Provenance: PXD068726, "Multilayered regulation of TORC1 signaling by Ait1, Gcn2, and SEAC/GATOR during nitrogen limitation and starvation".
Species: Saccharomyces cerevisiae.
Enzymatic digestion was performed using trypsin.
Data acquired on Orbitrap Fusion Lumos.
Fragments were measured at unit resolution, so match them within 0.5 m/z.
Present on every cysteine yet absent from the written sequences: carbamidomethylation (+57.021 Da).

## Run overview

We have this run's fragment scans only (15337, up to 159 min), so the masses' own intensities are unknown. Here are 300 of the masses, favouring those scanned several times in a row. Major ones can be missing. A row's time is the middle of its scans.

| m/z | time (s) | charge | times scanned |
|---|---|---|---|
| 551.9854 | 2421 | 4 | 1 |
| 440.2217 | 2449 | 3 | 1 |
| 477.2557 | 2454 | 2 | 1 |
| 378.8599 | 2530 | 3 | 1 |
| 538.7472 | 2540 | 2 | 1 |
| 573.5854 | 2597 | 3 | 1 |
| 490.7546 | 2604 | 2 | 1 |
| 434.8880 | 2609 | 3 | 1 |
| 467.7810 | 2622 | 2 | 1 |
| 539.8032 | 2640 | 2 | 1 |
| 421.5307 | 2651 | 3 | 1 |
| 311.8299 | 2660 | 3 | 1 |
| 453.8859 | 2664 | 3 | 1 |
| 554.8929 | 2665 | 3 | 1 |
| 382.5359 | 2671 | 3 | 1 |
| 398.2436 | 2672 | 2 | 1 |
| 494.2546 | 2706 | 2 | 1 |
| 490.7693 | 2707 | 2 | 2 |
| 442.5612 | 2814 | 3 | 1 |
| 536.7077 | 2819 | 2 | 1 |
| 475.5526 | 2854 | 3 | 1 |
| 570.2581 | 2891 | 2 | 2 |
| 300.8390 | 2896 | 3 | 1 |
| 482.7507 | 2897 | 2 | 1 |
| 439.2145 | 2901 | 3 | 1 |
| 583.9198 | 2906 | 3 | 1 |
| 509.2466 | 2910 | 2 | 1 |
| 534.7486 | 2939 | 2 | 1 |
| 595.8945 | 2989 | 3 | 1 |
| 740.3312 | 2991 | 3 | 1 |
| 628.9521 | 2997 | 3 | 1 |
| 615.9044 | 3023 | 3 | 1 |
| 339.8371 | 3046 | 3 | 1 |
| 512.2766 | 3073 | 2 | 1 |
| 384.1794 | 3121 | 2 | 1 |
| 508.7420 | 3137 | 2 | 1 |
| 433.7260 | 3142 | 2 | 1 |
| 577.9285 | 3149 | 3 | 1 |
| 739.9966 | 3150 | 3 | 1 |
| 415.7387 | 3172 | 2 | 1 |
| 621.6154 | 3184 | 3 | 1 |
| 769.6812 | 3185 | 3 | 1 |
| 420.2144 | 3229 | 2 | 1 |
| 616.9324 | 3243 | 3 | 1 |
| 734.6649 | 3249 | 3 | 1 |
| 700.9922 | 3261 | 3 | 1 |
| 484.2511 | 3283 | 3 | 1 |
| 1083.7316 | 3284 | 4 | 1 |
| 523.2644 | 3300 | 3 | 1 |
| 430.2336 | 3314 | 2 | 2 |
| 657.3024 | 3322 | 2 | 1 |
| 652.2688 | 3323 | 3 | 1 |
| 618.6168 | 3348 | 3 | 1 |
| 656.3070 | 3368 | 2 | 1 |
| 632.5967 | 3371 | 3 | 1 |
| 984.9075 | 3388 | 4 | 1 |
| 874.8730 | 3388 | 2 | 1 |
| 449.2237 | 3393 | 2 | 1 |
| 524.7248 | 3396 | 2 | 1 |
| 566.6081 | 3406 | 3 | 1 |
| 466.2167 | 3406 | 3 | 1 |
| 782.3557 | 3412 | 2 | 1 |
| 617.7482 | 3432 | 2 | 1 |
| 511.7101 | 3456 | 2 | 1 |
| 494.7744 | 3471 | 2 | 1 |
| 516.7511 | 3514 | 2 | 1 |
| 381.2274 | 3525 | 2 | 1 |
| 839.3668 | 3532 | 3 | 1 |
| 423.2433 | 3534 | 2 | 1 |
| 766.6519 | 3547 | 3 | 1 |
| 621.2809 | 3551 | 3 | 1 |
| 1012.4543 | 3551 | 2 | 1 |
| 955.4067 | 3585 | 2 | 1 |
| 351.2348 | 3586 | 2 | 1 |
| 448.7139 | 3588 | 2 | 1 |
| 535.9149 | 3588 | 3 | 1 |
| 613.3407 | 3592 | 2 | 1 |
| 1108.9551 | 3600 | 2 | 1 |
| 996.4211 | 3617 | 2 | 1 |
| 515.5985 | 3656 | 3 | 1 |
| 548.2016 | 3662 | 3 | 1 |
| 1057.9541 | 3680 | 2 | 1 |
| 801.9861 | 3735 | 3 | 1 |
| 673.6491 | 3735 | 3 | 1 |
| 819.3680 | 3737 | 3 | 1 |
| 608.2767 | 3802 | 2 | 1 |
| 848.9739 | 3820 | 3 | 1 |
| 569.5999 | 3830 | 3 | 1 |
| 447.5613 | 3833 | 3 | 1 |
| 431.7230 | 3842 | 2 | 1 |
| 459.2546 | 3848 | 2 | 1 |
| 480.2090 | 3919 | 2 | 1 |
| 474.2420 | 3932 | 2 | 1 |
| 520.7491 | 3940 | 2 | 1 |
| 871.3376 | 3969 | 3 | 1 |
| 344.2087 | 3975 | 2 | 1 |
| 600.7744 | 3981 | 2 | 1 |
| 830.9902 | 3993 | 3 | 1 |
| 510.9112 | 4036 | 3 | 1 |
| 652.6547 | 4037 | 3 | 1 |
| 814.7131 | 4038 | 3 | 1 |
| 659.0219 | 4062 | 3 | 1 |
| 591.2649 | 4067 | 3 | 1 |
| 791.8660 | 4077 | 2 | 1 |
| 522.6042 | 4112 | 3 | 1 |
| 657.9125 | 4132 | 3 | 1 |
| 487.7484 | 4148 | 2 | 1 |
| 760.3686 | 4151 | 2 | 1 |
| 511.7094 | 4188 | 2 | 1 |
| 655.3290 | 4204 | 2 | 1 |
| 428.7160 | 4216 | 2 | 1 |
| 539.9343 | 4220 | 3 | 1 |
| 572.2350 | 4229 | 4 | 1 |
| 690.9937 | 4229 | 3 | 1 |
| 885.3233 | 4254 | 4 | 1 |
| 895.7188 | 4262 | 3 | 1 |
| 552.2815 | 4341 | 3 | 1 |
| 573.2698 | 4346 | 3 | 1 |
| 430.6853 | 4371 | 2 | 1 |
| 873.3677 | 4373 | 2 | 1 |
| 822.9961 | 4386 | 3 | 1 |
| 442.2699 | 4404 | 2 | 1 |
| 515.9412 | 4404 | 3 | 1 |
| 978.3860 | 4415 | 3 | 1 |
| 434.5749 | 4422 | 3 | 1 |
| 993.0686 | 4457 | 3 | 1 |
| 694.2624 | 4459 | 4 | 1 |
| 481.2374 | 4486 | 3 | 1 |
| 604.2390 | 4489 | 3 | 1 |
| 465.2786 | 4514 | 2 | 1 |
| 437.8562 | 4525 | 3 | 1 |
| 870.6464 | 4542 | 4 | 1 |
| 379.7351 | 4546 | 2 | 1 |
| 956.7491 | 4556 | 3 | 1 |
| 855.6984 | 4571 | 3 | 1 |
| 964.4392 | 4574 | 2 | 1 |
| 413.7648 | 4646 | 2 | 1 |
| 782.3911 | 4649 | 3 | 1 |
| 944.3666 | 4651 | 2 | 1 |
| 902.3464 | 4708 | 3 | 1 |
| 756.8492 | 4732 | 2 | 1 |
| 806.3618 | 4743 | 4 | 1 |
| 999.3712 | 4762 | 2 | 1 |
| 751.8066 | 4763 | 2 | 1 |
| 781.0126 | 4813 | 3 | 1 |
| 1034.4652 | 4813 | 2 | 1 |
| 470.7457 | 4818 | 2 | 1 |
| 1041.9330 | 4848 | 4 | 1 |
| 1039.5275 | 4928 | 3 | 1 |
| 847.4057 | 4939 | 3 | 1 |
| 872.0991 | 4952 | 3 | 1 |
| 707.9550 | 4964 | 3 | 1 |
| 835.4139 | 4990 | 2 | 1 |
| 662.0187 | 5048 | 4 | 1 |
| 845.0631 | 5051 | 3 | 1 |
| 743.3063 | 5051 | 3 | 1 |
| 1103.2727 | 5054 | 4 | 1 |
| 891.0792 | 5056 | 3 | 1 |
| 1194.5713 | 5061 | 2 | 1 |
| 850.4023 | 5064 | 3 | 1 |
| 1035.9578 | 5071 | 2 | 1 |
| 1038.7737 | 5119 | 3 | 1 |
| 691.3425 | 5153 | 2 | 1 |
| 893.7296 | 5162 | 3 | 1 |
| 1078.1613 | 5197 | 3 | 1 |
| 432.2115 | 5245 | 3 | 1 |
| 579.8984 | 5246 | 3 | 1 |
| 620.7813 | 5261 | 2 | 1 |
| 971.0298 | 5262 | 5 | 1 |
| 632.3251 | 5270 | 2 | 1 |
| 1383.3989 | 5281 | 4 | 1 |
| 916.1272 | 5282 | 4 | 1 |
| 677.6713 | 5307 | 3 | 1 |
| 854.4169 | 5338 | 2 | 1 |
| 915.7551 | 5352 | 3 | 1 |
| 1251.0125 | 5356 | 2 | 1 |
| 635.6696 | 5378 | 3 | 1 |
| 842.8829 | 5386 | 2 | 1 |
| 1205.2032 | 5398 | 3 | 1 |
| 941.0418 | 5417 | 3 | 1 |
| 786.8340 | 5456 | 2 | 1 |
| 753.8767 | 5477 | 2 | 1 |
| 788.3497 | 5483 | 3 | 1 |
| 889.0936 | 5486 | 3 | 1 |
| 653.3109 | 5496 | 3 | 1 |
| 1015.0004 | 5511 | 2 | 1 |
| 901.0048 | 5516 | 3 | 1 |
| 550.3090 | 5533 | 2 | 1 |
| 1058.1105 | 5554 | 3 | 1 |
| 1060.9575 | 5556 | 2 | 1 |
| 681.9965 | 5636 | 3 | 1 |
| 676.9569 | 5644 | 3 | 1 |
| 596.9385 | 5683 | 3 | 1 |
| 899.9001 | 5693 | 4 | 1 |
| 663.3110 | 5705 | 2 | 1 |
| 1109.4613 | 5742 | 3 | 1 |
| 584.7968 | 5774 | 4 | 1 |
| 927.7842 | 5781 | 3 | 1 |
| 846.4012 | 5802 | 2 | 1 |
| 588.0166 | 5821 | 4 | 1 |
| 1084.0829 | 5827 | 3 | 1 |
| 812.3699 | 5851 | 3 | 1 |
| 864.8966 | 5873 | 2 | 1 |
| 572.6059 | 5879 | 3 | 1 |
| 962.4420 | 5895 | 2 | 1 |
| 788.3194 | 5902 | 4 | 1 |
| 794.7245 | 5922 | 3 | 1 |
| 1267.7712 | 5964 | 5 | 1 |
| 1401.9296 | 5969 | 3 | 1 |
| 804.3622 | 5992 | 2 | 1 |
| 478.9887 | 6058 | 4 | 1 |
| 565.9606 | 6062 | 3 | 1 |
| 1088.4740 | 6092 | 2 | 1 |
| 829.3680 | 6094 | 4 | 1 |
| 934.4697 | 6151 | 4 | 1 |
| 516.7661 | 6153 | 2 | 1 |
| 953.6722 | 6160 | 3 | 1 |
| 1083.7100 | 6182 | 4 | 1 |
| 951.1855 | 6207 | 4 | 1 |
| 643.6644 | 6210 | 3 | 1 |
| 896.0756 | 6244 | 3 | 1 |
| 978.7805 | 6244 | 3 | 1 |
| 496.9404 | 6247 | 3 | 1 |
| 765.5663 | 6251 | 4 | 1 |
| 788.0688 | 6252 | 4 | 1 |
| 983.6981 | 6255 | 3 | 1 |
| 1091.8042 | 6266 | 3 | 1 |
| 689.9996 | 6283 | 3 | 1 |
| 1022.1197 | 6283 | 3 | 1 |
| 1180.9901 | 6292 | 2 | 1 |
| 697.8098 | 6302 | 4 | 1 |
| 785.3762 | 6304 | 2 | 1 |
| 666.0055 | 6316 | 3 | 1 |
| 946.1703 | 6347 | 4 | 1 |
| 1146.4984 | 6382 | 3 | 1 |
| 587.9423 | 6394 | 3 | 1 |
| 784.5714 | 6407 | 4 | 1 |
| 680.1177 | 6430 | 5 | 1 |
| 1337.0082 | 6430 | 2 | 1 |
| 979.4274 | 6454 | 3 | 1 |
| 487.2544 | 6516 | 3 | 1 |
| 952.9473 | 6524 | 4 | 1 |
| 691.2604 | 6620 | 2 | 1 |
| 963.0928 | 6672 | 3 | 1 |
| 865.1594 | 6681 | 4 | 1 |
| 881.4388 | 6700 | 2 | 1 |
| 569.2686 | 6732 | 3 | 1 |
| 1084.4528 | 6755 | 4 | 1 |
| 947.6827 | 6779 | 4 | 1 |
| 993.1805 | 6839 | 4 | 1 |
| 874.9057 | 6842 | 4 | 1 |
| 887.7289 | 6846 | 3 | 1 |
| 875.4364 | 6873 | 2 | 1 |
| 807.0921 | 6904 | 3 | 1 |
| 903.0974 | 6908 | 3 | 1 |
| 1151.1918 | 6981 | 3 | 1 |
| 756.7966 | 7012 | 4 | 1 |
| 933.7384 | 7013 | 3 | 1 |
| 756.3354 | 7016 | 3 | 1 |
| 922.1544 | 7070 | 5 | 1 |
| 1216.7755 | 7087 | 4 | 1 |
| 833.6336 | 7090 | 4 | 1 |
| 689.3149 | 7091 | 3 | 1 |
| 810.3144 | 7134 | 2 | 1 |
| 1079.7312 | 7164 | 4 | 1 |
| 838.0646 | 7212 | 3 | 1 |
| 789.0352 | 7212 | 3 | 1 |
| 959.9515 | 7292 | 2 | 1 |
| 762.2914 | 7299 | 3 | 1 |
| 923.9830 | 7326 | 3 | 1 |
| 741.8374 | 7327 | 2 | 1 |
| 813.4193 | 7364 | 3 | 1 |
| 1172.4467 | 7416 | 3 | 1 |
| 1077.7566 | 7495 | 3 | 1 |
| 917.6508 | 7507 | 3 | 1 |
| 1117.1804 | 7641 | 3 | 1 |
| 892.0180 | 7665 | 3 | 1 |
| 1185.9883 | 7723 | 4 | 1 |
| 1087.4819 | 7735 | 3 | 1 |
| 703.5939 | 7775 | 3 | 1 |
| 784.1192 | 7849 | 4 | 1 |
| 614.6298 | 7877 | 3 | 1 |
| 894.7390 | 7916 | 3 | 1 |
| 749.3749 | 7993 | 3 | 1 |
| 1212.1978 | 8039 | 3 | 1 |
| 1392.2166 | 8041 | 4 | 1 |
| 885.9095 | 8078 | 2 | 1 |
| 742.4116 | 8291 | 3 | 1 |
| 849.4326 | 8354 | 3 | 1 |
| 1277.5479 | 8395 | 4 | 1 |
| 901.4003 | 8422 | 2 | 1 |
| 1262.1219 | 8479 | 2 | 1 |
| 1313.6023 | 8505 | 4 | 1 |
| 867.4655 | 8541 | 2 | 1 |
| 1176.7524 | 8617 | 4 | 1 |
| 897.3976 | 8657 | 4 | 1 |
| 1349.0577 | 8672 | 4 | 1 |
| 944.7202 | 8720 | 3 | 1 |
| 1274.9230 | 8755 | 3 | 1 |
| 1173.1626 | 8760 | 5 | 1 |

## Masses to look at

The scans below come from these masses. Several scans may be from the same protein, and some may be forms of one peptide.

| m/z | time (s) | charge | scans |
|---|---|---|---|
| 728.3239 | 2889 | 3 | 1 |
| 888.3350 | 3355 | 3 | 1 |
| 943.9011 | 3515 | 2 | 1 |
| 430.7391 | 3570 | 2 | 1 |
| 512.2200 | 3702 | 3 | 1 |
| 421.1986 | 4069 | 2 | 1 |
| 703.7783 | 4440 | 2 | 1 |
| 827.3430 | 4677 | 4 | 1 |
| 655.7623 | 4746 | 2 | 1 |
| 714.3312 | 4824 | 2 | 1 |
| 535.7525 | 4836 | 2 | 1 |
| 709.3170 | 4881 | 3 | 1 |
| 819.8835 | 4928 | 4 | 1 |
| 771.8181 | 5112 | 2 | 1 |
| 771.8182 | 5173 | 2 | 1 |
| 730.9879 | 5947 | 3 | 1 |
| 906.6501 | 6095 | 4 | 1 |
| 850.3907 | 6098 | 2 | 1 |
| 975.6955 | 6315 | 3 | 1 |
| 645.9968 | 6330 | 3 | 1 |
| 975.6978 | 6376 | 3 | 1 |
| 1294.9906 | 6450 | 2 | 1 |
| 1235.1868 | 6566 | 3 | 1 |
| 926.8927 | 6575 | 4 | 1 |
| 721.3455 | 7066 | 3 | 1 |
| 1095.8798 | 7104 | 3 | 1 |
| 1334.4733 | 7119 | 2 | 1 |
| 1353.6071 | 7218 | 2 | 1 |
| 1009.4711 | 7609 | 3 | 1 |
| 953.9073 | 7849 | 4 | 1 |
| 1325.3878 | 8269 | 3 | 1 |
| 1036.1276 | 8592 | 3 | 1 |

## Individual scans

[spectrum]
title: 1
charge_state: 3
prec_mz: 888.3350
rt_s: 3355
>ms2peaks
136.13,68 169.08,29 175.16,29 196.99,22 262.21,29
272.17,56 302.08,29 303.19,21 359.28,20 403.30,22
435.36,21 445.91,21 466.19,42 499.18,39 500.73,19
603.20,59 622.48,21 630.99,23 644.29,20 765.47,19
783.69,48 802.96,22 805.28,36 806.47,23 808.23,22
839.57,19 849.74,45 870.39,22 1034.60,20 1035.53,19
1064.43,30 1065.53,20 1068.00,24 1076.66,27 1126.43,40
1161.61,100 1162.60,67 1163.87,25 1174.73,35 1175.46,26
Call: ES(ph)PVCERDESDEDNDSDHYQR as its M+1 isotope - 50%; alternatively ESPVCERDES(ph)DEDNDSDHYQR as its M+1 isotope - 35%
These differ only in where the modification sits.
Source protein: Protein UGX2 (UGX2, P32772)
Matched peaks for the leading candidate:
| m/z | ion |
|---|---|
| 136.13 | imm(Y) |
| 603.20 | y4 |
| 466.19 | y3 |
| 805.28 | y6 |
| 175.16 | y1 |
| 302.08 | y4++ |
| 806.47 | y6 13C |
| 403.30 | y6++ |
| 1034.60 | y8 |

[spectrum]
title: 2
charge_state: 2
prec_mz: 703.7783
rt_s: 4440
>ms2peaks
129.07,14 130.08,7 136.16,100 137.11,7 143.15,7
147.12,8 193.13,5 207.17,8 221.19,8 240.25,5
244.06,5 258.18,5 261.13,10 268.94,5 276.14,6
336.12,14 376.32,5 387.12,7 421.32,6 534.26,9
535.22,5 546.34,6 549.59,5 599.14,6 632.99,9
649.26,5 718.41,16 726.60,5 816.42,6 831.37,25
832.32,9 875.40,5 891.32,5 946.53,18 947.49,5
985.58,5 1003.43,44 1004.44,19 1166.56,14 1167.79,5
Call: AAYGDIS(ph)DEEEK - 99%
Source protein: ISWI chromatin-remodeling complex ATPase ISW1 (ISW1, P38144)
Matched peaks:
| m/z | ion |
|---|---|
| 136.16 | imm(Y) |
| 1003.43 | y9-H3PO4 |
| 831.37 | y7-H3PO4 |
| 1004.44 | y9-H3PO4 13C |
| 946.53 | y8-H3PO4 |
| 718.41 | y6-H3PO4 |
| 129.07 | y1-H2O |
| 1166.56 | y10-H3PO4 |
| 534.26 | y4 |
| 832.32 | y7-H3PO4 13C |
| 632.99 | y10++ |
| 147.12 | y1 |
| 387.12 | y3-H2O |
| 143.15 | b2 |
| 276.14 | y2 |
| 816.42 | y6 |
| 947.49 | y8-H3PO4 13C |
| 258.18 | y2-H2O |
| 649.26 | y5 |

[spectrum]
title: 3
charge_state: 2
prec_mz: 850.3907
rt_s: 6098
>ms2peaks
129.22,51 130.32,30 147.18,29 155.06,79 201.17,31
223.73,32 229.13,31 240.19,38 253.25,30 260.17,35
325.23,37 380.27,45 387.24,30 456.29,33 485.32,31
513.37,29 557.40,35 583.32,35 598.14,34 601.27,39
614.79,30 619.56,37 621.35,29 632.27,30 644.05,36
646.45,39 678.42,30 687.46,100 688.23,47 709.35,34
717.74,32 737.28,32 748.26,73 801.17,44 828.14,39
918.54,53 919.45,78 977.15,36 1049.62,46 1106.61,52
Call: VEPGLGMGITSS(ph)QSEK - 35%; alternatively VEPGLGMGITSSQS(ph)EK - 30%; alternatively VEPGLGMGITS(ph)SQSEK - 20%; alternatively VEPGLGMGIT(ph)SSQSEK - 5%
These differ only in where the modification sits.
Source protein: Cell division control protein 3 (CDC3, P32457)
Matched peaks for the leading candidate:
| m/z | ion |
|---|---|
| 748.26 | y7-H3PO4 |
| 918.54 | y9-H3PO4 |
| 1106.61 | y11-H3PO4 |
| 1049.62 | y10-H3PO4 |
| 201.17 | a2 |
| 229.13 | b2 |
| 147.18 | y1 |

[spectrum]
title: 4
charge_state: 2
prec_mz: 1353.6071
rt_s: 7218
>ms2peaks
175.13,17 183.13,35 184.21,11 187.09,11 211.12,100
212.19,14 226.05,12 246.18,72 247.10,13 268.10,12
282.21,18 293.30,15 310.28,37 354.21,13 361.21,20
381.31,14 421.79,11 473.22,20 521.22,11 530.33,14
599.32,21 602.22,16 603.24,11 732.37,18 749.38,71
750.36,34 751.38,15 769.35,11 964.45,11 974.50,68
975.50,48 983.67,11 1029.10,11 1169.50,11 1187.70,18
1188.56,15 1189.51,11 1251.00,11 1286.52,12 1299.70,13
Call: VAPLVYEEENFEGSS(ph)PQPQYDAR as its M+1 isotope - 75%; alternatively VAPLVYEEENFEGS(ph)SPQPQYDAR as its M+1 isotope - 10%
These differ only in where the modification sits.
Source protein: [PSI+] induction protein 2 (PIN2, Q12057)
Matched peaks for the leading candidate:
| m/z | ion |
|---|---|
| 246.18 | y2 |
| 749.38 | y6 |
| 974.50 | y8 |
| 975.50 | y8 13C |
| 750.36 | y6 13C |
| 361.21 | y3 |
| 732.37 | y6-NH3 or y13-H3PO4++ |
| 1187.70 | y11-H3PO4 |
| 175.13 | y1 |
| 1188.56 | y11-H3PO4 13C |
| 381.31 | b4 |
| 268.10 | b3 |

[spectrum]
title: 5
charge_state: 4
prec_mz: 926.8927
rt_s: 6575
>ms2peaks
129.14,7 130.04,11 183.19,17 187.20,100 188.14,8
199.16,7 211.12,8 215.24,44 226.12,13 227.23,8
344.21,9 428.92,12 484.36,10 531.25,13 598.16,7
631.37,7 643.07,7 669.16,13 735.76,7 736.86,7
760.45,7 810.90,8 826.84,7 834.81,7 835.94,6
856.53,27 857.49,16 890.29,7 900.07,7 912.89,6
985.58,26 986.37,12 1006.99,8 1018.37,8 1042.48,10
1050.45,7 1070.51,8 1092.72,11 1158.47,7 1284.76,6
Call: TLEPIPKEENAEEDDES(ph)EWS(ph)DDEPEVVREK as its M+1 isotope - 90%
Source protein: Ribosome-associated complex subunit SSZ1 (SSZ1, P38788)
Matched peaks:
| m/z | ion |
|---|---|
| 187.20 | a2 |
| 215.24 | b2 |
| 856.53 | y7 |
| 985.58 | y8 |
| 857.49 | y7 13C |
| 531.25 | y4 |
| 428.92 | y7++ |
| 130.04 | y1-NH3 |
| 344.21 | b3 |
| 643.07 | y11-H3PO4++ |
| 129.14 | y1-H2O |
| 735.76 | y12-H3PO4++ |
| 900.07 | y22-H3PO4+++ |
| 1284.76 | y11-H3PO4 |

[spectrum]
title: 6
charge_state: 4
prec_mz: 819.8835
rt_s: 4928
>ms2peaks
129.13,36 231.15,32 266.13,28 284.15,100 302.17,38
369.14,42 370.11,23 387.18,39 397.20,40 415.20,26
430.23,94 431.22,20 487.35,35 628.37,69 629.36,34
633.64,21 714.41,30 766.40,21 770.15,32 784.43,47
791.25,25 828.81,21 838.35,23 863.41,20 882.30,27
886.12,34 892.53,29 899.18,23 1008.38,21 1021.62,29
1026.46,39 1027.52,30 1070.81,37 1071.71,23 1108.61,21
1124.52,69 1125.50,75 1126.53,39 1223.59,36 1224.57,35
Call: EEQVS(ph)IKQDPEQEERQHDQFNDVQIK - 90%
Source protein: Cell division control protein 3 (CDC3, P32457)
Matched peaks:
| m/z | ion |
|---|---|
| 369.14 | b3-H2O |
| 387.18 | b3 |
| 1070.81 | y17++ |
| 129.13 | y1-H2O |
| 487.35 | y4 |
| 231.15 | a2 |
| 714.41 | y17+++ |
| 892.53 | b21+++ |
| 766.40 | b6 |
| 828.81 | y13++ |
| 1008.38 | b16-H2O++ |
| 633.64 | b11-H3PO4++ |
| 863.41 | y7 |

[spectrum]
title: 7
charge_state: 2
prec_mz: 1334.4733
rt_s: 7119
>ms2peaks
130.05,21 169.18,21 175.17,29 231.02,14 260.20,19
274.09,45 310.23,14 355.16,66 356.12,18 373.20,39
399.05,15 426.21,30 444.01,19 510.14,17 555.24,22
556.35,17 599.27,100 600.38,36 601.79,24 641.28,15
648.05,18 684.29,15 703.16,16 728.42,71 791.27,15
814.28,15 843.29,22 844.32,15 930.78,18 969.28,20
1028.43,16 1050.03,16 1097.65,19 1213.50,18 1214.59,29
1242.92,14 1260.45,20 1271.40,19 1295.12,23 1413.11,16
Call: EENAEEDDES(ph)EWS(ph)DDEPEVVR - 90%
Source protein: Ribosome-associated complex subunit SSZ1 (SSZ1, P38788)
Matched peaks:
| m/z | ion |
|---|---|
| 599.27 | y5 |
| 728.42 | y6 |
| 355.16 | y3-H2O or b3-H2O |
| 274.09 | y2 |
| 373.20 | y3 |
| 600.38 | y5 13C |
| 426.21 | b4-H2O |
| 175.17 | y1 |
| 555.24 | b5-H2O |
| 843.29 | y7 |
| 444.01 | b4 |
| 1213.50 | y10-H3PO4 |
| 684.29 | b6-H2O |
| 231.02 | a2 |

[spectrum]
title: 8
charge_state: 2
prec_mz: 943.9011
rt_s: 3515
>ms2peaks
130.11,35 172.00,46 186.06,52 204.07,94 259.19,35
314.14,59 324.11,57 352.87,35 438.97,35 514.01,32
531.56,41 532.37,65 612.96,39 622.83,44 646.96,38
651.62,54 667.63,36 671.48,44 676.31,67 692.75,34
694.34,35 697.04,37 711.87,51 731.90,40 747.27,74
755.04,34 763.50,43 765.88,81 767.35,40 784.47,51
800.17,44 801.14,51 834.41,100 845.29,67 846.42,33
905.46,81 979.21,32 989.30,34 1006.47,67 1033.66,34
Call: NGST(ph)PDTQTASAGSDNVGK - 90%; alternatively NGSTPDT(ph)QTASAGSDNVGK - 5%
These differ only in where the modification sits.
Source protein: Guanine nucleotide-binding protein alpha-2 subunit (GPA2, P10823)
Matched peaks for the leading candidate:
| m/z | ion |
|---|---|
| 834.41 | y9 |
| 204.07 | y2 |
| 905.46 | y10 |
| 747.27 | y8 |
| 1006.47 | y11 |
| 676.31 | y7 |
| 532.37 | y5 |
| 172.00 | b2 |
| 259.19 | b3 |

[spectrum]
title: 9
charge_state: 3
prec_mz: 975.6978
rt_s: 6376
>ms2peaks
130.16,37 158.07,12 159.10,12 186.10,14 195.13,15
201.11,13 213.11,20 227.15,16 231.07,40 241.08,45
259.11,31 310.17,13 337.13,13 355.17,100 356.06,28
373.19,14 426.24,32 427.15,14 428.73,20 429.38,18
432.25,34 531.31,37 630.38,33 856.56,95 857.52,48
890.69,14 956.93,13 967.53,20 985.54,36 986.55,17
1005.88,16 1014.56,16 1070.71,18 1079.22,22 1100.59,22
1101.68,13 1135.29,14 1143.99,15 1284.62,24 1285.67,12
Against scan 7, this peptide measures about 257.14 Da heavier. Shifted by that mass: that scan's y1 to 432.25 (y3 here), y2 to 531.31 (y4 here), y3 to 630.38 (y5 here), y5 to 856.56 (y7 here), y6 to 985.54 (y8 here).
Call: EENAEEDDES(ph)EWS(ph)DDEPEVVREK - 90%
Source protein: Ribosome-associated complex subunit SSZ1 (SSZ1, P38788)
Matched peaks:
| m/z | ion |
|---|---|
| 355.17 | b3-H2O |
| 856.56 | y7 |
| 857.52 | y7 13C |
| 241.08 | b2-H2O |
| 231.07 | a2 |
| 531.31 | y4 |
| 130.16 | b2++ or y1-NH3 |
| 985.54 | y8 |
| 432.25 | y3 |
| 630.38 | y5 |
| 426.24 | b4-H2O |
| 259.11 | b2 |
| 356.06 | b3-H2O 13C |
| 1284.62 | y11-H3PO4 |
| 1100.59 | y9 |
| 428.73 | y7++ |
| 967.53 | y8-H2O |
| 1005.88 | y16-H3PO4++ |
| 373.19 | b3 |
| 1101.68 | y9 13C |
| 1285.67 | y11-H3PO4 13C |
| 159.10 | imm(W) |

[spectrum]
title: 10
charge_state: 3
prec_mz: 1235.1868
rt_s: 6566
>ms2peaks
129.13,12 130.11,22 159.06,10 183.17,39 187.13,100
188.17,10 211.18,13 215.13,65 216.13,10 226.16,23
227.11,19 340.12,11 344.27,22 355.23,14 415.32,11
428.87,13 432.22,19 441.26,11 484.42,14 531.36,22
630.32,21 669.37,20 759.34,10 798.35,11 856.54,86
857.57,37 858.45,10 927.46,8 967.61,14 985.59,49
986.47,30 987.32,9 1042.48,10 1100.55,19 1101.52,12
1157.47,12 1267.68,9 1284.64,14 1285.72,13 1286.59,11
Compared with scan 9, the neutral mass is about 778.47 Da heavier. Recurring here: that scan's y3, y4, y5, y7, y7++, y8 and y9.
Call: TLEPIPKEENAEEDDES(ph)EWS(ph)DDEPEVVREK - 90%
Source protein: Ribosome-associated complex subunit SSZ1 (SSZ1, P38788)
Matched peaks:
| m/z | ion |
|---|---|
| 187.13 | a2 |
| 856.54 | y7 |
| 215.13 | b2 |
| 985.59 | y8 |
| 857.57 | y7 13C |
| 986.47 | y8 13C |
| 531.36 | y4 |
| 344.27 | b3 |
| 130.11 | y1-NH3 |
| 630.32 | y5 |
| 432.22 | y3 |
| 1100.55 | y9 |
| 967.61 | y8-H2O |
| 1284.64 | y11-H3PO4 |
| 1285.72 | y11-H3PO4 13C |
| 428.87 | y7++ |
| 1101.52 | y9 13C |
| 129.13 | y1-H2O |
| 441.26 | b4 |
| 415.32 | y3-NH3 |
| 798.35 | b14++ |
| 759.34 | y6 |
| 159.06 | imm(W) |

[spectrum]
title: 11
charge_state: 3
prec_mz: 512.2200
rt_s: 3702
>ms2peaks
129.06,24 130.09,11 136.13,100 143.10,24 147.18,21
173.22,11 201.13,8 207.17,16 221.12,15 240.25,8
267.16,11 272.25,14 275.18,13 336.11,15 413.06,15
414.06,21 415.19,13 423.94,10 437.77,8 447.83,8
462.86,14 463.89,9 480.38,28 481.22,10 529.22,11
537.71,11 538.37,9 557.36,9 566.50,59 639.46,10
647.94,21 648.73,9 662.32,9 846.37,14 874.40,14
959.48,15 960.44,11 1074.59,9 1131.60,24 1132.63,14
Relative to scan 2, the neutral mass is about 128.10 Da heavier. The peaks in common include that scan's b2 and y1. Shifted by that mass: scan 2's y4 to 662.32 (y5 here).
Call: AAYGDIS(ph)DEEEKK - 99%
Source protein: ISWI chromatin-remodeling complex ATPase ISW1 (ISW1, P38144)
Matched peaks:
| m/z | ion |
|---|---|
| 136.13 | imm(Y) |
| 566.50 | b10++ |
| 480.38 | y8-H3PO4++ |
| 129.06 | y1-H2O |
| 1131.60 | b10 or y10-H3PO4 |
| 143.10 | b2 |
| 147.18 | y1 |
| 647.94 | y11-H3PO4++ |
| 959.48 | y8-H3PO4 |
| 846.37 | y7-H3PO4 |
| 275.18 | y2 |
| 960.44 | y8-H3PO4 13C |
| 529.22 | y8++ |
| 267.16 | y4++ |
| 537.71 | y9-H3PO4++ |
| 423.94 | y7-H3PO4++ |
| 1074.59 | y9-H3PO4 |
| 557.36 | b10-H2O++ |
| 662.32 | y5 |

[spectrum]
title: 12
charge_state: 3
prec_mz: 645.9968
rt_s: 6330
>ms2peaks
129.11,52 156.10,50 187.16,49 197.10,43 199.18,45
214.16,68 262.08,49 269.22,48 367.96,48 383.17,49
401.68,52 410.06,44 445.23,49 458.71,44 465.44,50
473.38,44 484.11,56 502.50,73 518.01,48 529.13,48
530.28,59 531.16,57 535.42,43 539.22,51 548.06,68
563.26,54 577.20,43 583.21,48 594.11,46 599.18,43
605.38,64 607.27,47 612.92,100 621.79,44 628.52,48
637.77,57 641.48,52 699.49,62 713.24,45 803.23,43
Call: VSQVVTS(ph)PIGEFQSIKH - 75%; alternatively VSQVVT(ph)SPIGEFQSIKH - 10%; alternatively VSQVVTSPIGEFQS(ph)IKH - 5%; alternatively VS(ph)QVVTSPIGEFQSIKH - 5%
These differ only in where the modification sits.
Source protein: Protein SPT21 (SPT21, P35209)
Matched peaks for the leading candidate:
| m/z | ion |
|---|---|
| 530.28 | y9++ |
| 484.11 | y4 |
| 156.10 | y1 |
| 187.16 | b2 |
| 473.38 | y8++ |

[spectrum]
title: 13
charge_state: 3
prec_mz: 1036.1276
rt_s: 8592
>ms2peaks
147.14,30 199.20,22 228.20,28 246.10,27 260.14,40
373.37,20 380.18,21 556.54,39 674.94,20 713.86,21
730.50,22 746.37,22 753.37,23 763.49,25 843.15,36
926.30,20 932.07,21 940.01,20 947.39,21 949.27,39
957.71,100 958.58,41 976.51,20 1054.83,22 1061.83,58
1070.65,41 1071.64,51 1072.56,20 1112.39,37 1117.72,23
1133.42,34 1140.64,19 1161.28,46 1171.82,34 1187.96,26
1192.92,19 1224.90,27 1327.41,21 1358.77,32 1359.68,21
Call: SGTSTGS(ph)AGT(ph)PEPGSGEKGDDIDLDELLLK - 25%; alternatively SGTS(ph)TGSAGT(ph)PEPGSGEKGDDIDLDELLLK - 25%; alternatively SGTST(ph)GSAGT(ph)PEPGSGEKGDDIDLDELLLK - 20%; alternatively SGT(ph)STGSAGT(ph)PEPGSGEKGDDIDLDELLLK - 5%
These differ only in where the modification sits.
Source protein: ISWI chromatin-remodeling complex ATPase ISW1 (ISW1, P38144), if the peptide is right
Matched peaks for the leading candidate:
| m/z | ion |
|---|---|
| 957.71 | y18++ |
| 1071.64 | y9 |
| 1161.28 | y21++ |
| 1070.65 | y20++ |
| 958.58 | y8 |
| 260.14 | y2 |
| 949.27 | b10-H2O |
| 1358.77 | y12 |
| 147.14 | y1 |
| 228.20 | b3-H2O |
| 246.10 | b3 |
| 1224.90 | y23++ |
| 746.37 | b16++ |
| 730.50 | y6 |
| 1359.68 | y12 13C |
| 373.37 | y3 |
| 1072.56 | y9 13C |

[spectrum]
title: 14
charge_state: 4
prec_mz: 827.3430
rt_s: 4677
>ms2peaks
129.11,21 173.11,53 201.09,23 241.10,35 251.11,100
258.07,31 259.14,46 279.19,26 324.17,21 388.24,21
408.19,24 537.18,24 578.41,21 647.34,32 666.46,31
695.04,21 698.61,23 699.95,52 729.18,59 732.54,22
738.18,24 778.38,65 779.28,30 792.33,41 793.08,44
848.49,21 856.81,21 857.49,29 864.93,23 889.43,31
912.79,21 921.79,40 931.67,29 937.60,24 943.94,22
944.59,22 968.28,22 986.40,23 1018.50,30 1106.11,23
Call: DYEEELANDQEEEEGQGEGHENQSQEQR - 99%
Source protein: Cell division control protein 3 (CDC3, P32457)
Matched peaks:
| m/z | ion |
|---|---|
| 251.11 | a2 |
| 699.95 | y12++ |
| 792.33 | y14++ |
| 921.79 | y16++ |
| 647.34 | y5 |
| 889.43 | y7 |
| 1018.50 | y8 |
| 279.19 | b2 |
| 408.19 | b3 |
| 537.18 | b4 |
| 986.40 | y17++ |
| 388.24 | y6++ |
| 856.81 | y15++ |
| 324.17 | y5++ |
| 578.41 | y9++ |

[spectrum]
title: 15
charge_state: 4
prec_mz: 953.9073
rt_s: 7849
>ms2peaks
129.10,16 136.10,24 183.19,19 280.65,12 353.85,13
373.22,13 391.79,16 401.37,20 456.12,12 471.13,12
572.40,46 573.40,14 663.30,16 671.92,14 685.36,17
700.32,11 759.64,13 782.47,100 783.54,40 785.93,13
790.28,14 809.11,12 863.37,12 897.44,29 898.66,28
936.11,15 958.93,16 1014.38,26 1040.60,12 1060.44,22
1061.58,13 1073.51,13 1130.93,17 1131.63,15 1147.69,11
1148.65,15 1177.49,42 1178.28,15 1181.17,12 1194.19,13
Call: SREAQS(ph)EES(ph)EDEESGSKEN(deam)GEPLSYDPLGNLIR - 40%; alternatively SREAQ(deam)S(ph)EES(ph)EDEESGSKENGEPLSYDPLGNLIR - 35%
Source protein: 18S rRNA aminocarboxypropyltransferase (TSR3, Q12094), if the peptide is right
Matched peaks for the leading candidate:
| m/z | ion |
|---|---|
| 782.47 | y7 |
| 572.40 | y5 |
| 783.54 | y7 13C |
| 897.44 | y8 |
| 136.10 | imm(Y) |
| 1060.44 | y9 |
| 401.37 | y3 |
| 685.36 | y6 |
| 958.93 | y17++ |
| 391.79 | y7++ |
| 573.40 | y5 13C |
| 373.22 | b3 |
| 1194.19 | y22-H2O++ |
| 759.64 | y21+++ |
| 1061.58 | y9 13C |
| 1147.69 | y10 |

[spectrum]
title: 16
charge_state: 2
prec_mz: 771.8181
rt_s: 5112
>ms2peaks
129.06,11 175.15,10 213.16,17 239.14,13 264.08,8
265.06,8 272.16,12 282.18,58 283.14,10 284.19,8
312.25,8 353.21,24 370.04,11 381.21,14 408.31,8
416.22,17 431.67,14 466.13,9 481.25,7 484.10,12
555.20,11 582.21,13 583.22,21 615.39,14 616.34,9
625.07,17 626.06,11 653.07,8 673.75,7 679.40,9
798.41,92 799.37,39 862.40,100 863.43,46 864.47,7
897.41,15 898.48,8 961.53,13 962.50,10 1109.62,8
Call: SDS(ph)PDVPSM(ox)DQIR - 55%; alternatively S(ph)DSPDVPSM(ox)DQIR - 45%
These differ only in where the modification sits.
Source protein: Chromatin structure-remodeling complex protein RSC30 (RSC30, P38781)
Matched peaks for the leading candidate:
| m/z | ion |
|---|---|
| 862.40 | y7 |
| 863.43 | y7 13C |
| 583.22 | b6-H3PO4 |
| 416.22 | y3 |
| 431.67 | y7++ |
| 961.53 | y8 |
| 582.21 | b5 |
| 484.10 | b5-H3PO4 |
| 272.16 | b3-H3PO4 |
| 370.04 | b3 |
| 175.15 | y1 |
| 962.50 | y8 13C |
| 679.40 | y12-H3PO4++ |
| 481.25 | y8++ |

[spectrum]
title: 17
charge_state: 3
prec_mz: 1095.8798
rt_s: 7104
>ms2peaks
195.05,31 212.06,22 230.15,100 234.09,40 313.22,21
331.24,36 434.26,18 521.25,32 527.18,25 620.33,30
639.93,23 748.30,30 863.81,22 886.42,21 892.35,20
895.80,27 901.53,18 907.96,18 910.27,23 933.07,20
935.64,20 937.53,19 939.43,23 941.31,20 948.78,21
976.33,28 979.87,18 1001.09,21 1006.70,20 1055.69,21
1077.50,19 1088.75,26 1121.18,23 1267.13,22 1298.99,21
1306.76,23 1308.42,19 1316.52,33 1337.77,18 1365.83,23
Call: TQTQPPS(ph)HLLSTSRSNTS(ph)LLNLQVSSLSK as its M+1 isotope - 10%; alternatively TQTQPPS(ph)HLLS(ph)TSRSNTSLLNLQVSSLSK as its M+1 isotope - 5%; alternatively TQTQPPS(ph)HLLSTS(ph)RSNTSLLNLQVSSLSK as its M+1 isotope - 5%; alternatively TQTQPPS(ph)HLLSTSRS(ph)NTSLLNLQVSSLSK as its M+1 isotope - 5%
These differ only in where the modification sits.
Source protein: ADP-ribosylation factor GTPase-activating protein effector protein 2 (AGE2, P40529), if the peptide is right
Matched peaks for the leading candidate:
| m/z | ion |
|---|---|
| 230.15 | b2 |
| 234.09 | y2 |
| 331.24 | b3 |
| 1316.52 | y23++ |
| 521.25 | y5 |
| 620.33 | y6 |
| 748.30 | y7 |
| 1088.75 | y10 |
| 639.93 | b17+++ or y18-H3PO4+++ |
| 939.43 | b8-H2O |
| 910.27 | b17-H3PO4++ or y25-H3PO4+++ |
| 212.06 | b2-H2O |
| 313.22 | b3-H2O |
| 434.26 | y4 |

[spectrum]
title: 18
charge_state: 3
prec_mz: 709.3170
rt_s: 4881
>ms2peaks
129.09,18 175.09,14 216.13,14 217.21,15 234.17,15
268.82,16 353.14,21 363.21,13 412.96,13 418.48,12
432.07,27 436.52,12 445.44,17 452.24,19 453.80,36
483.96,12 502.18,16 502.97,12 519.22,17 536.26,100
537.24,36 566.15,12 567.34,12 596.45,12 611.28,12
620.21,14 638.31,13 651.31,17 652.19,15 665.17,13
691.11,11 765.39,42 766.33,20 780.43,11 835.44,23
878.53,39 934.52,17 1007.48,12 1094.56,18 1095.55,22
Call: TNHVDAQS(ph)VSELNDPTYR - 95%; alternatively TNHVDAQSVS(ph)ELNDPTYR - 5%
These differ only in where the modification sits.
Source protein: Protein ECM3 (ECM3, Q99252)
Matched peaks for the leading candidate:
| m/z | ion |
|---|---|
| 536.26 | y4 |
| 765.39 | y6 |
| 878.53 | y7 |
| 537.24 | y4 13C |
| 835.44 | b8-H3PO4 or b15-H2O++ |
| 353.14 | b3 |
| 452.24 | b4 |
| 1094.56 | y9 |
| 519.22 | y4-NH3 |
| 934.52 | b9-H3PO4 |
| 651.31 | y5 |
| 268.82 | y4++ |
| 620.21 | b6-H2O |
| 175.09 | y1 |
| 216.13 | b2 |
| 638.31 | b6 |
| 1007.48 | y8 |
| 567.34 | b5 |
| 418.48 | b8-H3PO4++ |
| 780.43 | y13++ |

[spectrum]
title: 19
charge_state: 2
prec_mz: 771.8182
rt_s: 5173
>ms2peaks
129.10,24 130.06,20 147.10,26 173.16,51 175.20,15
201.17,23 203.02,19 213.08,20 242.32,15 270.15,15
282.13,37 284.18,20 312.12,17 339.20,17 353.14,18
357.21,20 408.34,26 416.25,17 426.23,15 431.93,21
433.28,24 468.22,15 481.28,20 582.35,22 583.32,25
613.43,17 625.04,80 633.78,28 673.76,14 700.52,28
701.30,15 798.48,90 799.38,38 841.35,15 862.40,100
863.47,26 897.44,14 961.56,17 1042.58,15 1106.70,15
Call: SDS(ph)PDVPSM(ox)DQIR - 85%
Source protein: Chromatin structure-remodeling complex protein RSC30 (RSC30, P38781)
Matched peaks:
| m/z | ion |
|---|---|
| 862.40 | y7 |
| 863.47 | y7 13C |
| 583.32 | b6-H3PO4 |
| 582.35 | b5 |
| 431.93 | y7++ |
| 481.28 | y8++ |
| 203.02 | b2 |
| 961.56 | y8 |
| 416.25 | y3 |
| 270.15 | y2-H2O |
| 175.20 | y1 |

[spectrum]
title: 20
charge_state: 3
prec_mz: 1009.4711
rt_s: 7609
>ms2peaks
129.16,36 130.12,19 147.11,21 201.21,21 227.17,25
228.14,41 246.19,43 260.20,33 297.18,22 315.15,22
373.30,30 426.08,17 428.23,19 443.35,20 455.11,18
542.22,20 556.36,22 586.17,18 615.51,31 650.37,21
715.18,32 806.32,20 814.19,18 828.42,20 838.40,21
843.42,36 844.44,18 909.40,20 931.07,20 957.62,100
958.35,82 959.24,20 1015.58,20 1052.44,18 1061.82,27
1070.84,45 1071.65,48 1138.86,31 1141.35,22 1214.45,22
Call: SGTSTGSAGT(ph)PEPGSGEKGDDIDLDELLLK - 50%; alternatively SGTSTGS(ph)AGTPEPGSGEKGDDIDLDELLLK - 25%
These differ only in where the modification sits.
Source protein: ISWI chromatin-remodeling complex ATPase ISW1 (ISW1, P38144), if the peptide is right
Matched peaks for the leading candidate:
| m/z | ion |
|---|---|
| 957.62 | y18++ |
| 1071.65 | y9 |
| 1070.84 | y20++ |
| 246.19 | b3 |
| 228.14 | b3-H2O |
| 129.16 | y1-H2O |
| 843.42 | y7 |
| 260.20 | y2 |
| 615.51 | y5 |
| 373.30 | y3 |
| 315.15 | b4-H2O |
| 147.11 | y1 |
| 909.40 | y17++ |
| 828.42 | y15-NH3++ or y15-H2O++ |
| 844.44 | y7 13C |

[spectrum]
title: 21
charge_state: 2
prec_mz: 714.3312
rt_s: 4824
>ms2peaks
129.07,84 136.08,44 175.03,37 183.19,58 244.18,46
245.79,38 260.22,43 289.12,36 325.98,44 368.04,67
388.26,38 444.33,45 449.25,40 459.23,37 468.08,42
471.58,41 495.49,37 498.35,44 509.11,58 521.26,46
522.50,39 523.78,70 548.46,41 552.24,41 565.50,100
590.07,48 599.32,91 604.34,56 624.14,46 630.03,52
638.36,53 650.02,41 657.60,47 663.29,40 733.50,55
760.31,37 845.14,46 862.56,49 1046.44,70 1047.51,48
Call: IST(ph)PSEETLTNR - 70%; alternatively IS(ph)TPSEETLTNR - 25%
These differ only in where the modification sits.
Source protein: Zinc finger protein YPR022C (YPR022C, Q12139)
Matched peaks for the leading candidate:
| m/z | ion |
|---|---|
| 523.78 | y9++ |
| 1046.44 | y9 |
| 183.19 | b2-H2O |
| 604.34 | y5 |
| 733.50 | y6 |
| 862.56 | y7 |
| 1047.51 | y9 13C |
| 175.03 | y1 |
| 289.12 | y2 |

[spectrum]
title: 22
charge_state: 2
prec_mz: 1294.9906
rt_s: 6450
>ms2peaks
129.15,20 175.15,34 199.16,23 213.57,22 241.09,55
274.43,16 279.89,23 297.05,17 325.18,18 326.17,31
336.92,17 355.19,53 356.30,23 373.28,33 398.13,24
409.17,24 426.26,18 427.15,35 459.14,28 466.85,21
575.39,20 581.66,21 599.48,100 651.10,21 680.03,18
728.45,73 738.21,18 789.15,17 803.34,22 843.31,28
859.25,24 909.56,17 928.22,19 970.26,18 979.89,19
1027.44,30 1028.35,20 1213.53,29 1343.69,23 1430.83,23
Call: EENAEEDDESEWS(ph)DDEPEVVR as its M+1 isotope - 85%
Source protein: Ribosome-associated complex subunit SSZ1 (SSZ1, P38788)
Matched peaks:
| m/z | ion |
|---|---|
| 599.48 | y5 |
| 728.45 | y6 |
| 241.09 | b2-H2O |
| 355.19 | b3-H2O or y3-H2O |
| 427.15 | b4-NH3 |
| 175.15 | y1 |
| 373.28 | y3 or b3 |
| 1027.44 | y9-H3PO4 |
| 1213.53 | y10-H3PO4 |
| 843.31 | y7 |
| 1028.35 | y9-H3PO4 13C |
| 426.26 | b4-H2O |
| 789.15 | a7 |
| 274.43 | y2 |

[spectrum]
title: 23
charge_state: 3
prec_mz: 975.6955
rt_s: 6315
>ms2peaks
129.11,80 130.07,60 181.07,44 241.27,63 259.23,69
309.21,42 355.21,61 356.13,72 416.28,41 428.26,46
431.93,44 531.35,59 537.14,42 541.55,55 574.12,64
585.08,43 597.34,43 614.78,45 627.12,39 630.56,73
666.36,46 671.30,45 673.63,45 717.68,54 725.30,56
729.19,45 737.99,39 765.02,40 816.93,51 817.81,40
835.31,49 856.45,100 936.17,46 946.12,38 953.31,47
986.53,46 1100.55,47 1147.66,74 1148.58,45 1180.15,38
The same precursor as scan 9. Shared peaks include scan 9's b2, y4, y7 and y9.
Call: EENAEEDDES(ph)EWS(ph)DDEPEVVREK - 90%
Source protein: Ribosome-associated complex subunit SSZ1 (SSZ1, P38788)
Matched peaks:
| m/z | ion |
|---|---|
| 856.45 | y7 |
| 129.11 | y1-H2O |
| 630.56 | y5 or b11-H3PO4++ |
| 259.23 | b2 |
| 531.35 | y4 |
| 1100.55 | y9 |
| 986.53 | b16-H3PO4++ |

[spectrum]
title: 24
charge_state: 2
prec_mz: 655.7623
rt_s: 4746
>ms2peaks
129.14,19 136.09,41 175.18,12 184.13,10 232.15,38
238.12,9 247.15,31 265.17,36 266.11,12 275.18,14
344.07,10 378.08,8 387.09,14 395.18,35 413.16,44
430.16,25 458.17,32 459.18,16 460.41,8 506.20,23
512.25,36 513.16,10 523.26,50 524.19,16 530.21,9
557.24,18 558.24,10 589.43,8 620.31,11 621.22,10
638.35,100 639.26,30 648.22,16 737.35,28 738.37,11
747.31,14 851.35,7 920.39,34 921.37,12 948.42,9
Call: EYS(ph)NVDQYGR - 98%
Source protein: Protein ECM3 (ECM3, Q99252)
Matched peaks:
| m/z | ion |
|---|---|
| 638.35 | y5 |
| 523.26 | y4 |
| 136.09 | imm(Y) |
| 232.15 | y2 |
| 265.17 | a2 |
| 395.18 | y3 |
| 920.39 | y8-H3PO4 |
| 639.26 | y5 13C |
| 737.35 | y6 |
| 506.20 | y4-NH3 |
| 557.24 | b4-NH3 |
| 524.19 | y4 13C |
| 275.18 | b2-H2O |
| 175.18 | y1 |
| 921.37 | y8-H3PO4 13C |
| 738.37 | y6 13C |
| 620.31 | y5-H2O |
| 851.35 | y7 |

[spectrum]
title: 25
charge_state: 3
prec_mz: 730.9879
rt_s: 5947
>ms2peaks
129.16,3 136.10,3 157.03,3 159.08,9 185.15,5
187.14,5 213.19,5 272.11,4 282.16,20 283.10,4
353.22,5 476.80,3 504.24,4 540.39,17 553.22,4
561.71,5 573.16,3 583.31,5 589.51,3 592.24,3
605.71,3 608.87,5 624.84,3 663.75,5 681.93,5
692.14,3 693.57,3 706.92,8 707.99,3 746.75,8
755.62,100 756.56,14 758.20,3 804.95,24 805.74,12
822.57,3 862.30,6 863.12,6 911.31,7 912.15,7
Call: S(ph)DSPDVPSMDQIREYNTR as its M+1 isotope - 70%; alternatively SDS(ph)PDVPSMDQIREYNTR as its M+1 isotope - 25%
These differ only in where the modification sits.
Source protein: Chromatin structure-remodeling complex protein RSC30 (RSC30, P38781)
Matched peaks for the leading candidate:
| m/z | ion |
|---|---|
| 755.62 | y12++ |
| 804.95 | y13++ |
| 540.39 | y8++ |
| 706.92 | y11++ |
| 583.31 | b6-H3PO4 |
| 272.11 | b3-H3PO4 |
| 553.22 | y4 |
| 136.10 | imm(Y) |

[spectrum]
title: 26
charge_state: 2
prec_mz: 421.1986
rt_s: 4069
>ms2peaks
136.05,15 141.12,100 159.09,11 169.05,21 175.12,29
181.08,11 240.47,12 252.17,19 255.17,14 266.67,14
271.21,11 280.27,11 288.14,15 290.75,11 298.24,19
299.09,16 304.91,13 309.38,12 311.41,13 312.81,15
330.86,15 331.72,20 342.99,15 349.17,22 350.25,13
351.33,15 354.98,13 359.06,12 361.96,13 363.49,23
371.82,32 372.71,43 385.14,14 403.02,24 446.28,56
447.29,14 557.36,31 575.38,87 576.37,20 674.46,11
Call: S(ph)VESALR - 98%
Source protein: Homeobox protein YOX1 (YOX1, P34161)
Matched peaks:
| m/z | ion |
|---|---|
| 575.38 | y5 |
| 446.28 | y4 |
| 371.82 | p-H3PO4++ |
| 175.12 | y1 |
| 169.05 | b2-H3PO4 |
| 576.37 | y5 13C |
| 298.24 | b3-H3PO4 |
| 288.14 | y2 |
| 385.14 | b4-H3PO4 |
| 447.29 | y4 13C |
| 359.06 | y3 |
| 271.21 | y2-NH3 |
| 674.46 | y6 |

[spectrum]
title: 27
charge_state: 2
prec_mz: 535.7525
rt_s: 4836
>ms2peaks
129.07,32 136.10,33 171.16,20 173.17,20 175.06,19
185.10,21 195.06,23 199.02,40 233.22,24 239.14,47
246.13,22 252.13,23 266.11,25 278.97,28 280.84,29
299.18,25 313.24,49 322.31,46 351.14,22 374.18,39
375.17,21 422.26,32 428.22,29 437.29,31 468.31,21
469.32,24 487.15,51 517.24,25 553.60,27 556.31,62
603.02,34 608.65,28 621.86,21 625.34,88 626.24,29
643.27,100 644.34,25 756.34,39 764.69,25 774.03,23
Call: ES(ph)LSSLQAR - 90%
Matched peaks:
| m/z | ion |
|---|---|
| 199.02 | b2-H3PO4 |
| 374.18 | y3 |
| 422.26 | y8-H3PO4++ |
| 278.97 | b2-H2O |
| 246.13 | y2 |
| 175.06 | y1 |

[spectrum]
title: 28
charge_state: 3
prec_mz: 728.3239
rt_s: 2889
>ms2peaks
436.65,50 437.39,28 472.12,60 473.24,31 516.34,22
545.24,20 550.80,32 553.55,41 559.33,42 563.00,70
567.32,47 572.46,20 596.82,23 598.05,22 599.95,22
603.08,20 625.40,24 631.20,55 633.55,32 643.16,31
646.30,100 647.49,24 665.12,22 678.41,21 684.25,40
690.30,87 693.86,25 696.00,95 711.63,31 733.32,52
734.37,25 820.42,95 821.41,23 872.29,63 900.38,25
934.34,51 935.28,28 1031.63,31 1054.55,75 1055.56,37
Call: KRENDNDLS(ph)PNSSSSPAER - 99%
Source protein: Zinc finger protein YPR022C (YPR022C, Q12139)
Matched peaks:
| m/z | ion |
|---|---|
| 646.30 | y6 |
| 696.00 | p-H3PO4+++ |
| 820.42 | y8 |
| 872.29 | b7 |
| 472.12 | y4 |
| 733.32 | y7 |
| 934.34 | y9 |
| 436.65 | b7++ |
| 559.33 | y5 |
| 633.55 | b11-H3PO4++ |
| 643.16 | b5 |
| 1031.63 | y10 |
| 935.28 | y9 13C |
| 734.37 | y7 13C |
| 625.40 | b10++ |
| 647.49 | y6 13C |
| 821.41 | y8 13C |
| 599.95 | y11++ |
| 665.12 | y13-H3PO4++ |
| 516.34 | y10++ |

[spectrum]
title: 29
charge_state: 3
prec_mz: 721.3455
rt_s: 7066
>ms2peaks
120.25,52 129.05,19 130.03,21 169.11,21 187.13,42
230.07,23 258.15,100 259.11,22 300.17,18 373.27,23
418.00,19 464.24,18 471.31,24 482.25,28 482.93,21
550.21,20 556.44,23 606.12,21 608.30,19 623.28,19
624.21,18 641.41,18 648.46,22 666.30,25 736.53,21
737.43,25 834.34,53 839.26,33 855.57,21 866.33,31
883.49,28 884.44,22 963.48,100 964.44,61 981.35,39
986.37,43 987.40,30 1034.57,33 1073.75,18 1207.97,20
Call: SRALGT(ph)PAFFAPELCSTEK - 85%; alternatively S(ph)RALGTPAFFAPELCSTEK - 10%
These differ only in where the modification sits.
Source protein: Serine/threonine-protein kinase TOS3 (TOS3, P43637)
Matched peaks for the leading candidate:
| m/z | ion |
|---|---|
| 963.48 | y8 |
| 258.15 | y2-H2O |
| 964.44 | y8 13C |
| 834.34 | b8 |
| 120.25 | imm(F) |
| 981.35 | b9 |
| 839.26 | y14++ |
| 1034.57 | y9 |
| 866.33 | y7 |
| 482.25 | y8++ or b9-H2O++ |
| 883.49 | b9-H3PO4 |
| 666.30 | b6 |
| 737.43 | y6 |
| 736.53 | b8-H3PO4 |
| 606.12 | y5-H2O |
| 130.03 | y1-NH3 |
| 418.00 | b8++ |
| 129.05 | y1-H2O |
| 464.24 | y4 |

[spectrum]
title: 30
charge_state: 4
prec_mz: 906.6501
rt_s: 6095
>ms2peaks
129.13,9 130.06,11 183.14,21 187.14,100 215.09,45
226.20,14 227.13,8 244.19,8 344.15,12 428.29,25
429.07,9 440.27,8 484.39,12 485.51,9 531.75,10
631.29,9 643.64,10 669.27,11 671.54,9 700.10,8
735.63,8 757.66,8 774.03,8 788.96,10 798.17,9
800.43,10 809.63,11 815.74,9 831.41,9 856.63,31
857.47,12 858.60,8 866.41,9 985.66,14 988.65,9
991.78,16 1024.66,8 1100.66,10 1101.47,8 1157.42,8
Against scan 10, the neutral mass is about 79.97 Da lighter. Shared peaks include scan 10's b2, b3, y7, y8 and y9.
Call: TLEPIPKEENAEEDDESEWS(ph)DDEPEVVREK - 70%; alternatively TLEPIPKEENAEEDDES(ph)EWSDDEPEVVREK - 20%
These differ only in where the modification sits.
Source protein: Ribosome-associated complex subunit SSZ1 (SSZ1, P38788)
Matched peaks for the leading candidate:
| m/z | ion |
|---|---|
| 187.14 | a2 |
| 215.09 | b2 |
| 856.63 | y7 |
| 985.66 | y8 |
| 344.15 | b3 |
| 857.47 | y7 13C |
| 1100.66 | y9 |
| 800.43 | y13-H3PO4++ |
| 129.13 | y1-H2O |
| 1101.47 | y9 13C |

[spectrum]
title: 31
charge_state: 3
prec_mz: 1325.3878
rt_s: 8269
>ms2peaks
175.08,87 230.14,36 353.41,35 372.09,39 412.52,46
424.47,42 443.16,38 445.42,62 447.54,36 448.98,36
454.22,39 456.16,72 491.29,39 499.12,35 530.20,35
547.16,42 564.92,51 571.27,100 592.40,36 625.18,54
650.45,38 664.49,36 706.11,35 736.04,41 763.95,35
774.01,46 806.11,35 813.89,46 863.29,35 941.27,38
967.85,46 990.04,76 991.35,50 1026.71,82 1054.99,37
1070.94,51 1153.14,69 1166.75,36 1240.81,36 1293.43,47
Call: no confident match

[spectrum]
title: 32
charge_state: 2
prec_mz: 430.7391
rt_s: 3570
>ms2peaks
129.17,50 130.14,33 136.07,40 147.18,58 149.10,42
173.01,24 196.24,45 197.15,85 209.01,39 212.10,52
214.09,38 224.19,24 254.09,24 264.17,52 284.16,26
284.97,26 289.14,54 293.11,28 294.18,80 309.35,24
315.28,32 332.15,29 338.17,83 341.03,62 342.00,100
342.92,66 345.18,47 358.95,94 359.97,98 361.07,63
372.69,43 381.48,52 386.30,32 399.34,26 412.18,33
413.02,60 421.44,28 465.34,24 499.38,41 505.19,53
Call: QLNPNFK - 50%
Source protein: Asparagine--tRNA ligase, cytoplasmic (DED81, P38707), if the peptide is right
Matched peaks:
| m/z | ion |
|---|---|
| 294.18 | y2 |
| 147.18 | y1 |
| 505.19 | y4 |
| 214.09 | a2 |
| 224.19 | b2-H2O |

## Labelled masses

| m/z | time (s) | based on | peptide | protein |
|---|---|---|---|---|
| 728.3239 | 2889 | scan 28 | KRENDNDLS(ph)PNSSSSPAER | YPR022C |
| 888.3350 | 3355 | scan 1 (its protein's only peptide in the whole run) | ES(ph)PVCERDESDEDNDSDHYQR as its M+1 isotope (site uncertain) | UGX2 (rests on one peptide) |
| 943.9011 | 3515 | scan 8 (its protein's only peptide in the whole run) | NGST(ph)PDTQTASAGSDNVGK (site uncertain) | GPA2 (rests on one peptide) |
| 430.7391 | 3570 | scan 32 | QLNPNFK (uncertain) | DED81, if the peptide is right |
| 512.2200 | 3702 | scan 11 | AAYGDIS(ph)DEEEKK | ISW1 |
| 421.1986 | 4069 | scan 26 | S(ph)VESALR | YOX1 |
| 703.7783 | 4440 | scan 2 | AAYGDIS(ph)DEEEK | ISW1 |
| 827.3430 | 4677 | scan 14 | DYEEELANDQEEEEGQGEGHENQSQEQR | CDC3 |
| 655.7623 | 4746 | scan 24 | EYS(ph)NVDQYGR | ECM3 |
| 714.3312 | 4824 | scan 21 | IST(ph)PSEETLTNR (site uncertain) | YPR022C |
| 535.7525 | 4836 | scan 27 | ES(ph)LSSLQAR | - |
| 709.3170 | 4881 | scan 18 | TNHVDAQS(ph)VSELNDPTYR (site uncertain) | ECM3 |
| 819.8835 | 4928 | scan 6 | EEQVS(ph)IKQDPEQEERQHDQFNDVQIK | CDC3 |
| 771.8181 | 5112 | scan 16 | SDS(ph)PDVPSM(ox)DQIR (site uncertain) | RSC30 |
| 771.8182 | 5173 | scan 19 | SDS(ph)PDVPSM(ox)DQIR | RSC30 |
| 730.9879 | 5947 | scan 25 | S(ph)DSPDVPSMDQIREYNTR as its M+1 isotope (site uncertain) | RSC30 |
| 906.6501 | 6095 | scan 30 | TLEPIPKEENAEEDDESEWS(ph)DDEPEVVREK (site uncertain) | SSZ1 |
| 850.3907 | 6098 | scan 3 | VEPGLGMGITSS(ph)QSEK (site uncertain) | CDC3 |
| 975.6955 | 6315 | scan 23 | EENAEEDDES(ph)EWS(ph)DDEPEVVREK | SSZ1 |
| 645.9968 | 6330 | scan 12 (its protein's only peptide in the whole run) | VSQVVTS(ph)PIGEFQSIKH (site uncertain) | SPT21 (rests on one peptide) |
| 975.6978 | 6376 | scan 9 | EENAEEDDES(ph)EWS(ph)DDEPEVVREK | SSZ1 |
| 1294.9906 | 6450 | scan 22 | EENAEEDDESEWS(ph)DDEPEVVR as its M+1 isotope | SSZ1 |
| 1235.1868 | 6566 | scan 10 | TLEPIPKEENAEEDDES(ph)EWS(ph)DDEPEVVREK | SSZ1 |
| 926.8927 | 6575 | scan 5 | TLEPIPKEENAEEDDES(ph)EWS(ph)DDEPEVVREK as its M+1 isotope | SSZ1 |
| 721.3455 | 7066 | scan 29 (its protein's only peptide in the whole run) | SRALGT(ph)PAFFAPELCSTEK (site uncertain) | TOS3 (rests on one peptide) |
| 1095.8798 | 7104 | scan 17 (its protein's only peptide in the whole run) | TQTQPPS(ph)HLLSTSRSNTS(ph)LLNLQVSSLSK as its M+1 isotope (only a guess) | AGE2, if the peptide is right (rests on one peptide) |
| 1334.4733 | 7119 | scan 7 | EENAEEDDES(ph)EWS(ph)DDEPEVVR | SSZ1 |
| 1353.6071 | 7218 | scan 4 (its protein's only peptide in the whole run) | VAPLVYEEENFEGSS(ph)PQPQYDAR as its M+1 isotope (site uncertain) | PIN2 (rests on one peptide) |
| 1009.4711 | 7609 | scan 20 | SGTSTGSAGT(ph)PEPGSGEKGDDIDLDELLLK (only a guess) | ISW1, if the peptide is right |
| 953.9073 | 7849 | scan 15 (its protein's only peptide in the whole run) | SREAQS(ph)EES(ph)EDEESGSKEN(deam)GEPLSYDPLGNLIR (only a guess) | TSR3, if the peptide is right (rests on one peptide) |
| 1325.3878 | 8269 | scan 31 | not assigned | - |
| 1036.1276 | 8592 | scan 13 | SGTSTGS(ph)AGT(ph)PEPGSGEKGDDIDLDELLLK (only a guess) | ISW1, if the peptide is right |

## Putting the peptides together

- Scans 2 and 11: 2 peptides of ISWI chromatin-remodeling complex ATPase ISW1 (ISW1, P38144). These scans cover residues 840-852 of its 1129 residues. Scans 13 and 20 may belong here too.
- Scans 3, 6 and 14: 3 peptides of Cell division control protein 3 (CDC3, P32457). These scans cover residues 5-30, 64-79 and 152-179 of its 520 residues.
- Scans 5, 7, 9, 10, 22, 23 and 30: 3 peptides of Ribosome-associated complex subunit SSZ1 (SSZ1, P38788). These scans cover residues 461-490 of its 538 residues.
- Scans 16, 19 and 25: 2 peptides of Chromatin structure-remodeling complex protein RSC30 (RSC30, P38781). These scans cover residues 150-167 of its 883 residues.
- Scans 18 and 24: 2 peptides of Protein ECM3 (ECM3, Q99252). These scans cover residues 271-288 and 336-345 of its 613 residues.
- Scans 21 and 28: 2 peptides of Zinc finger protein YPR022C (YPR022C, Q12139). These scans cover residues 12-30 and 838-849 of its 1133 residues.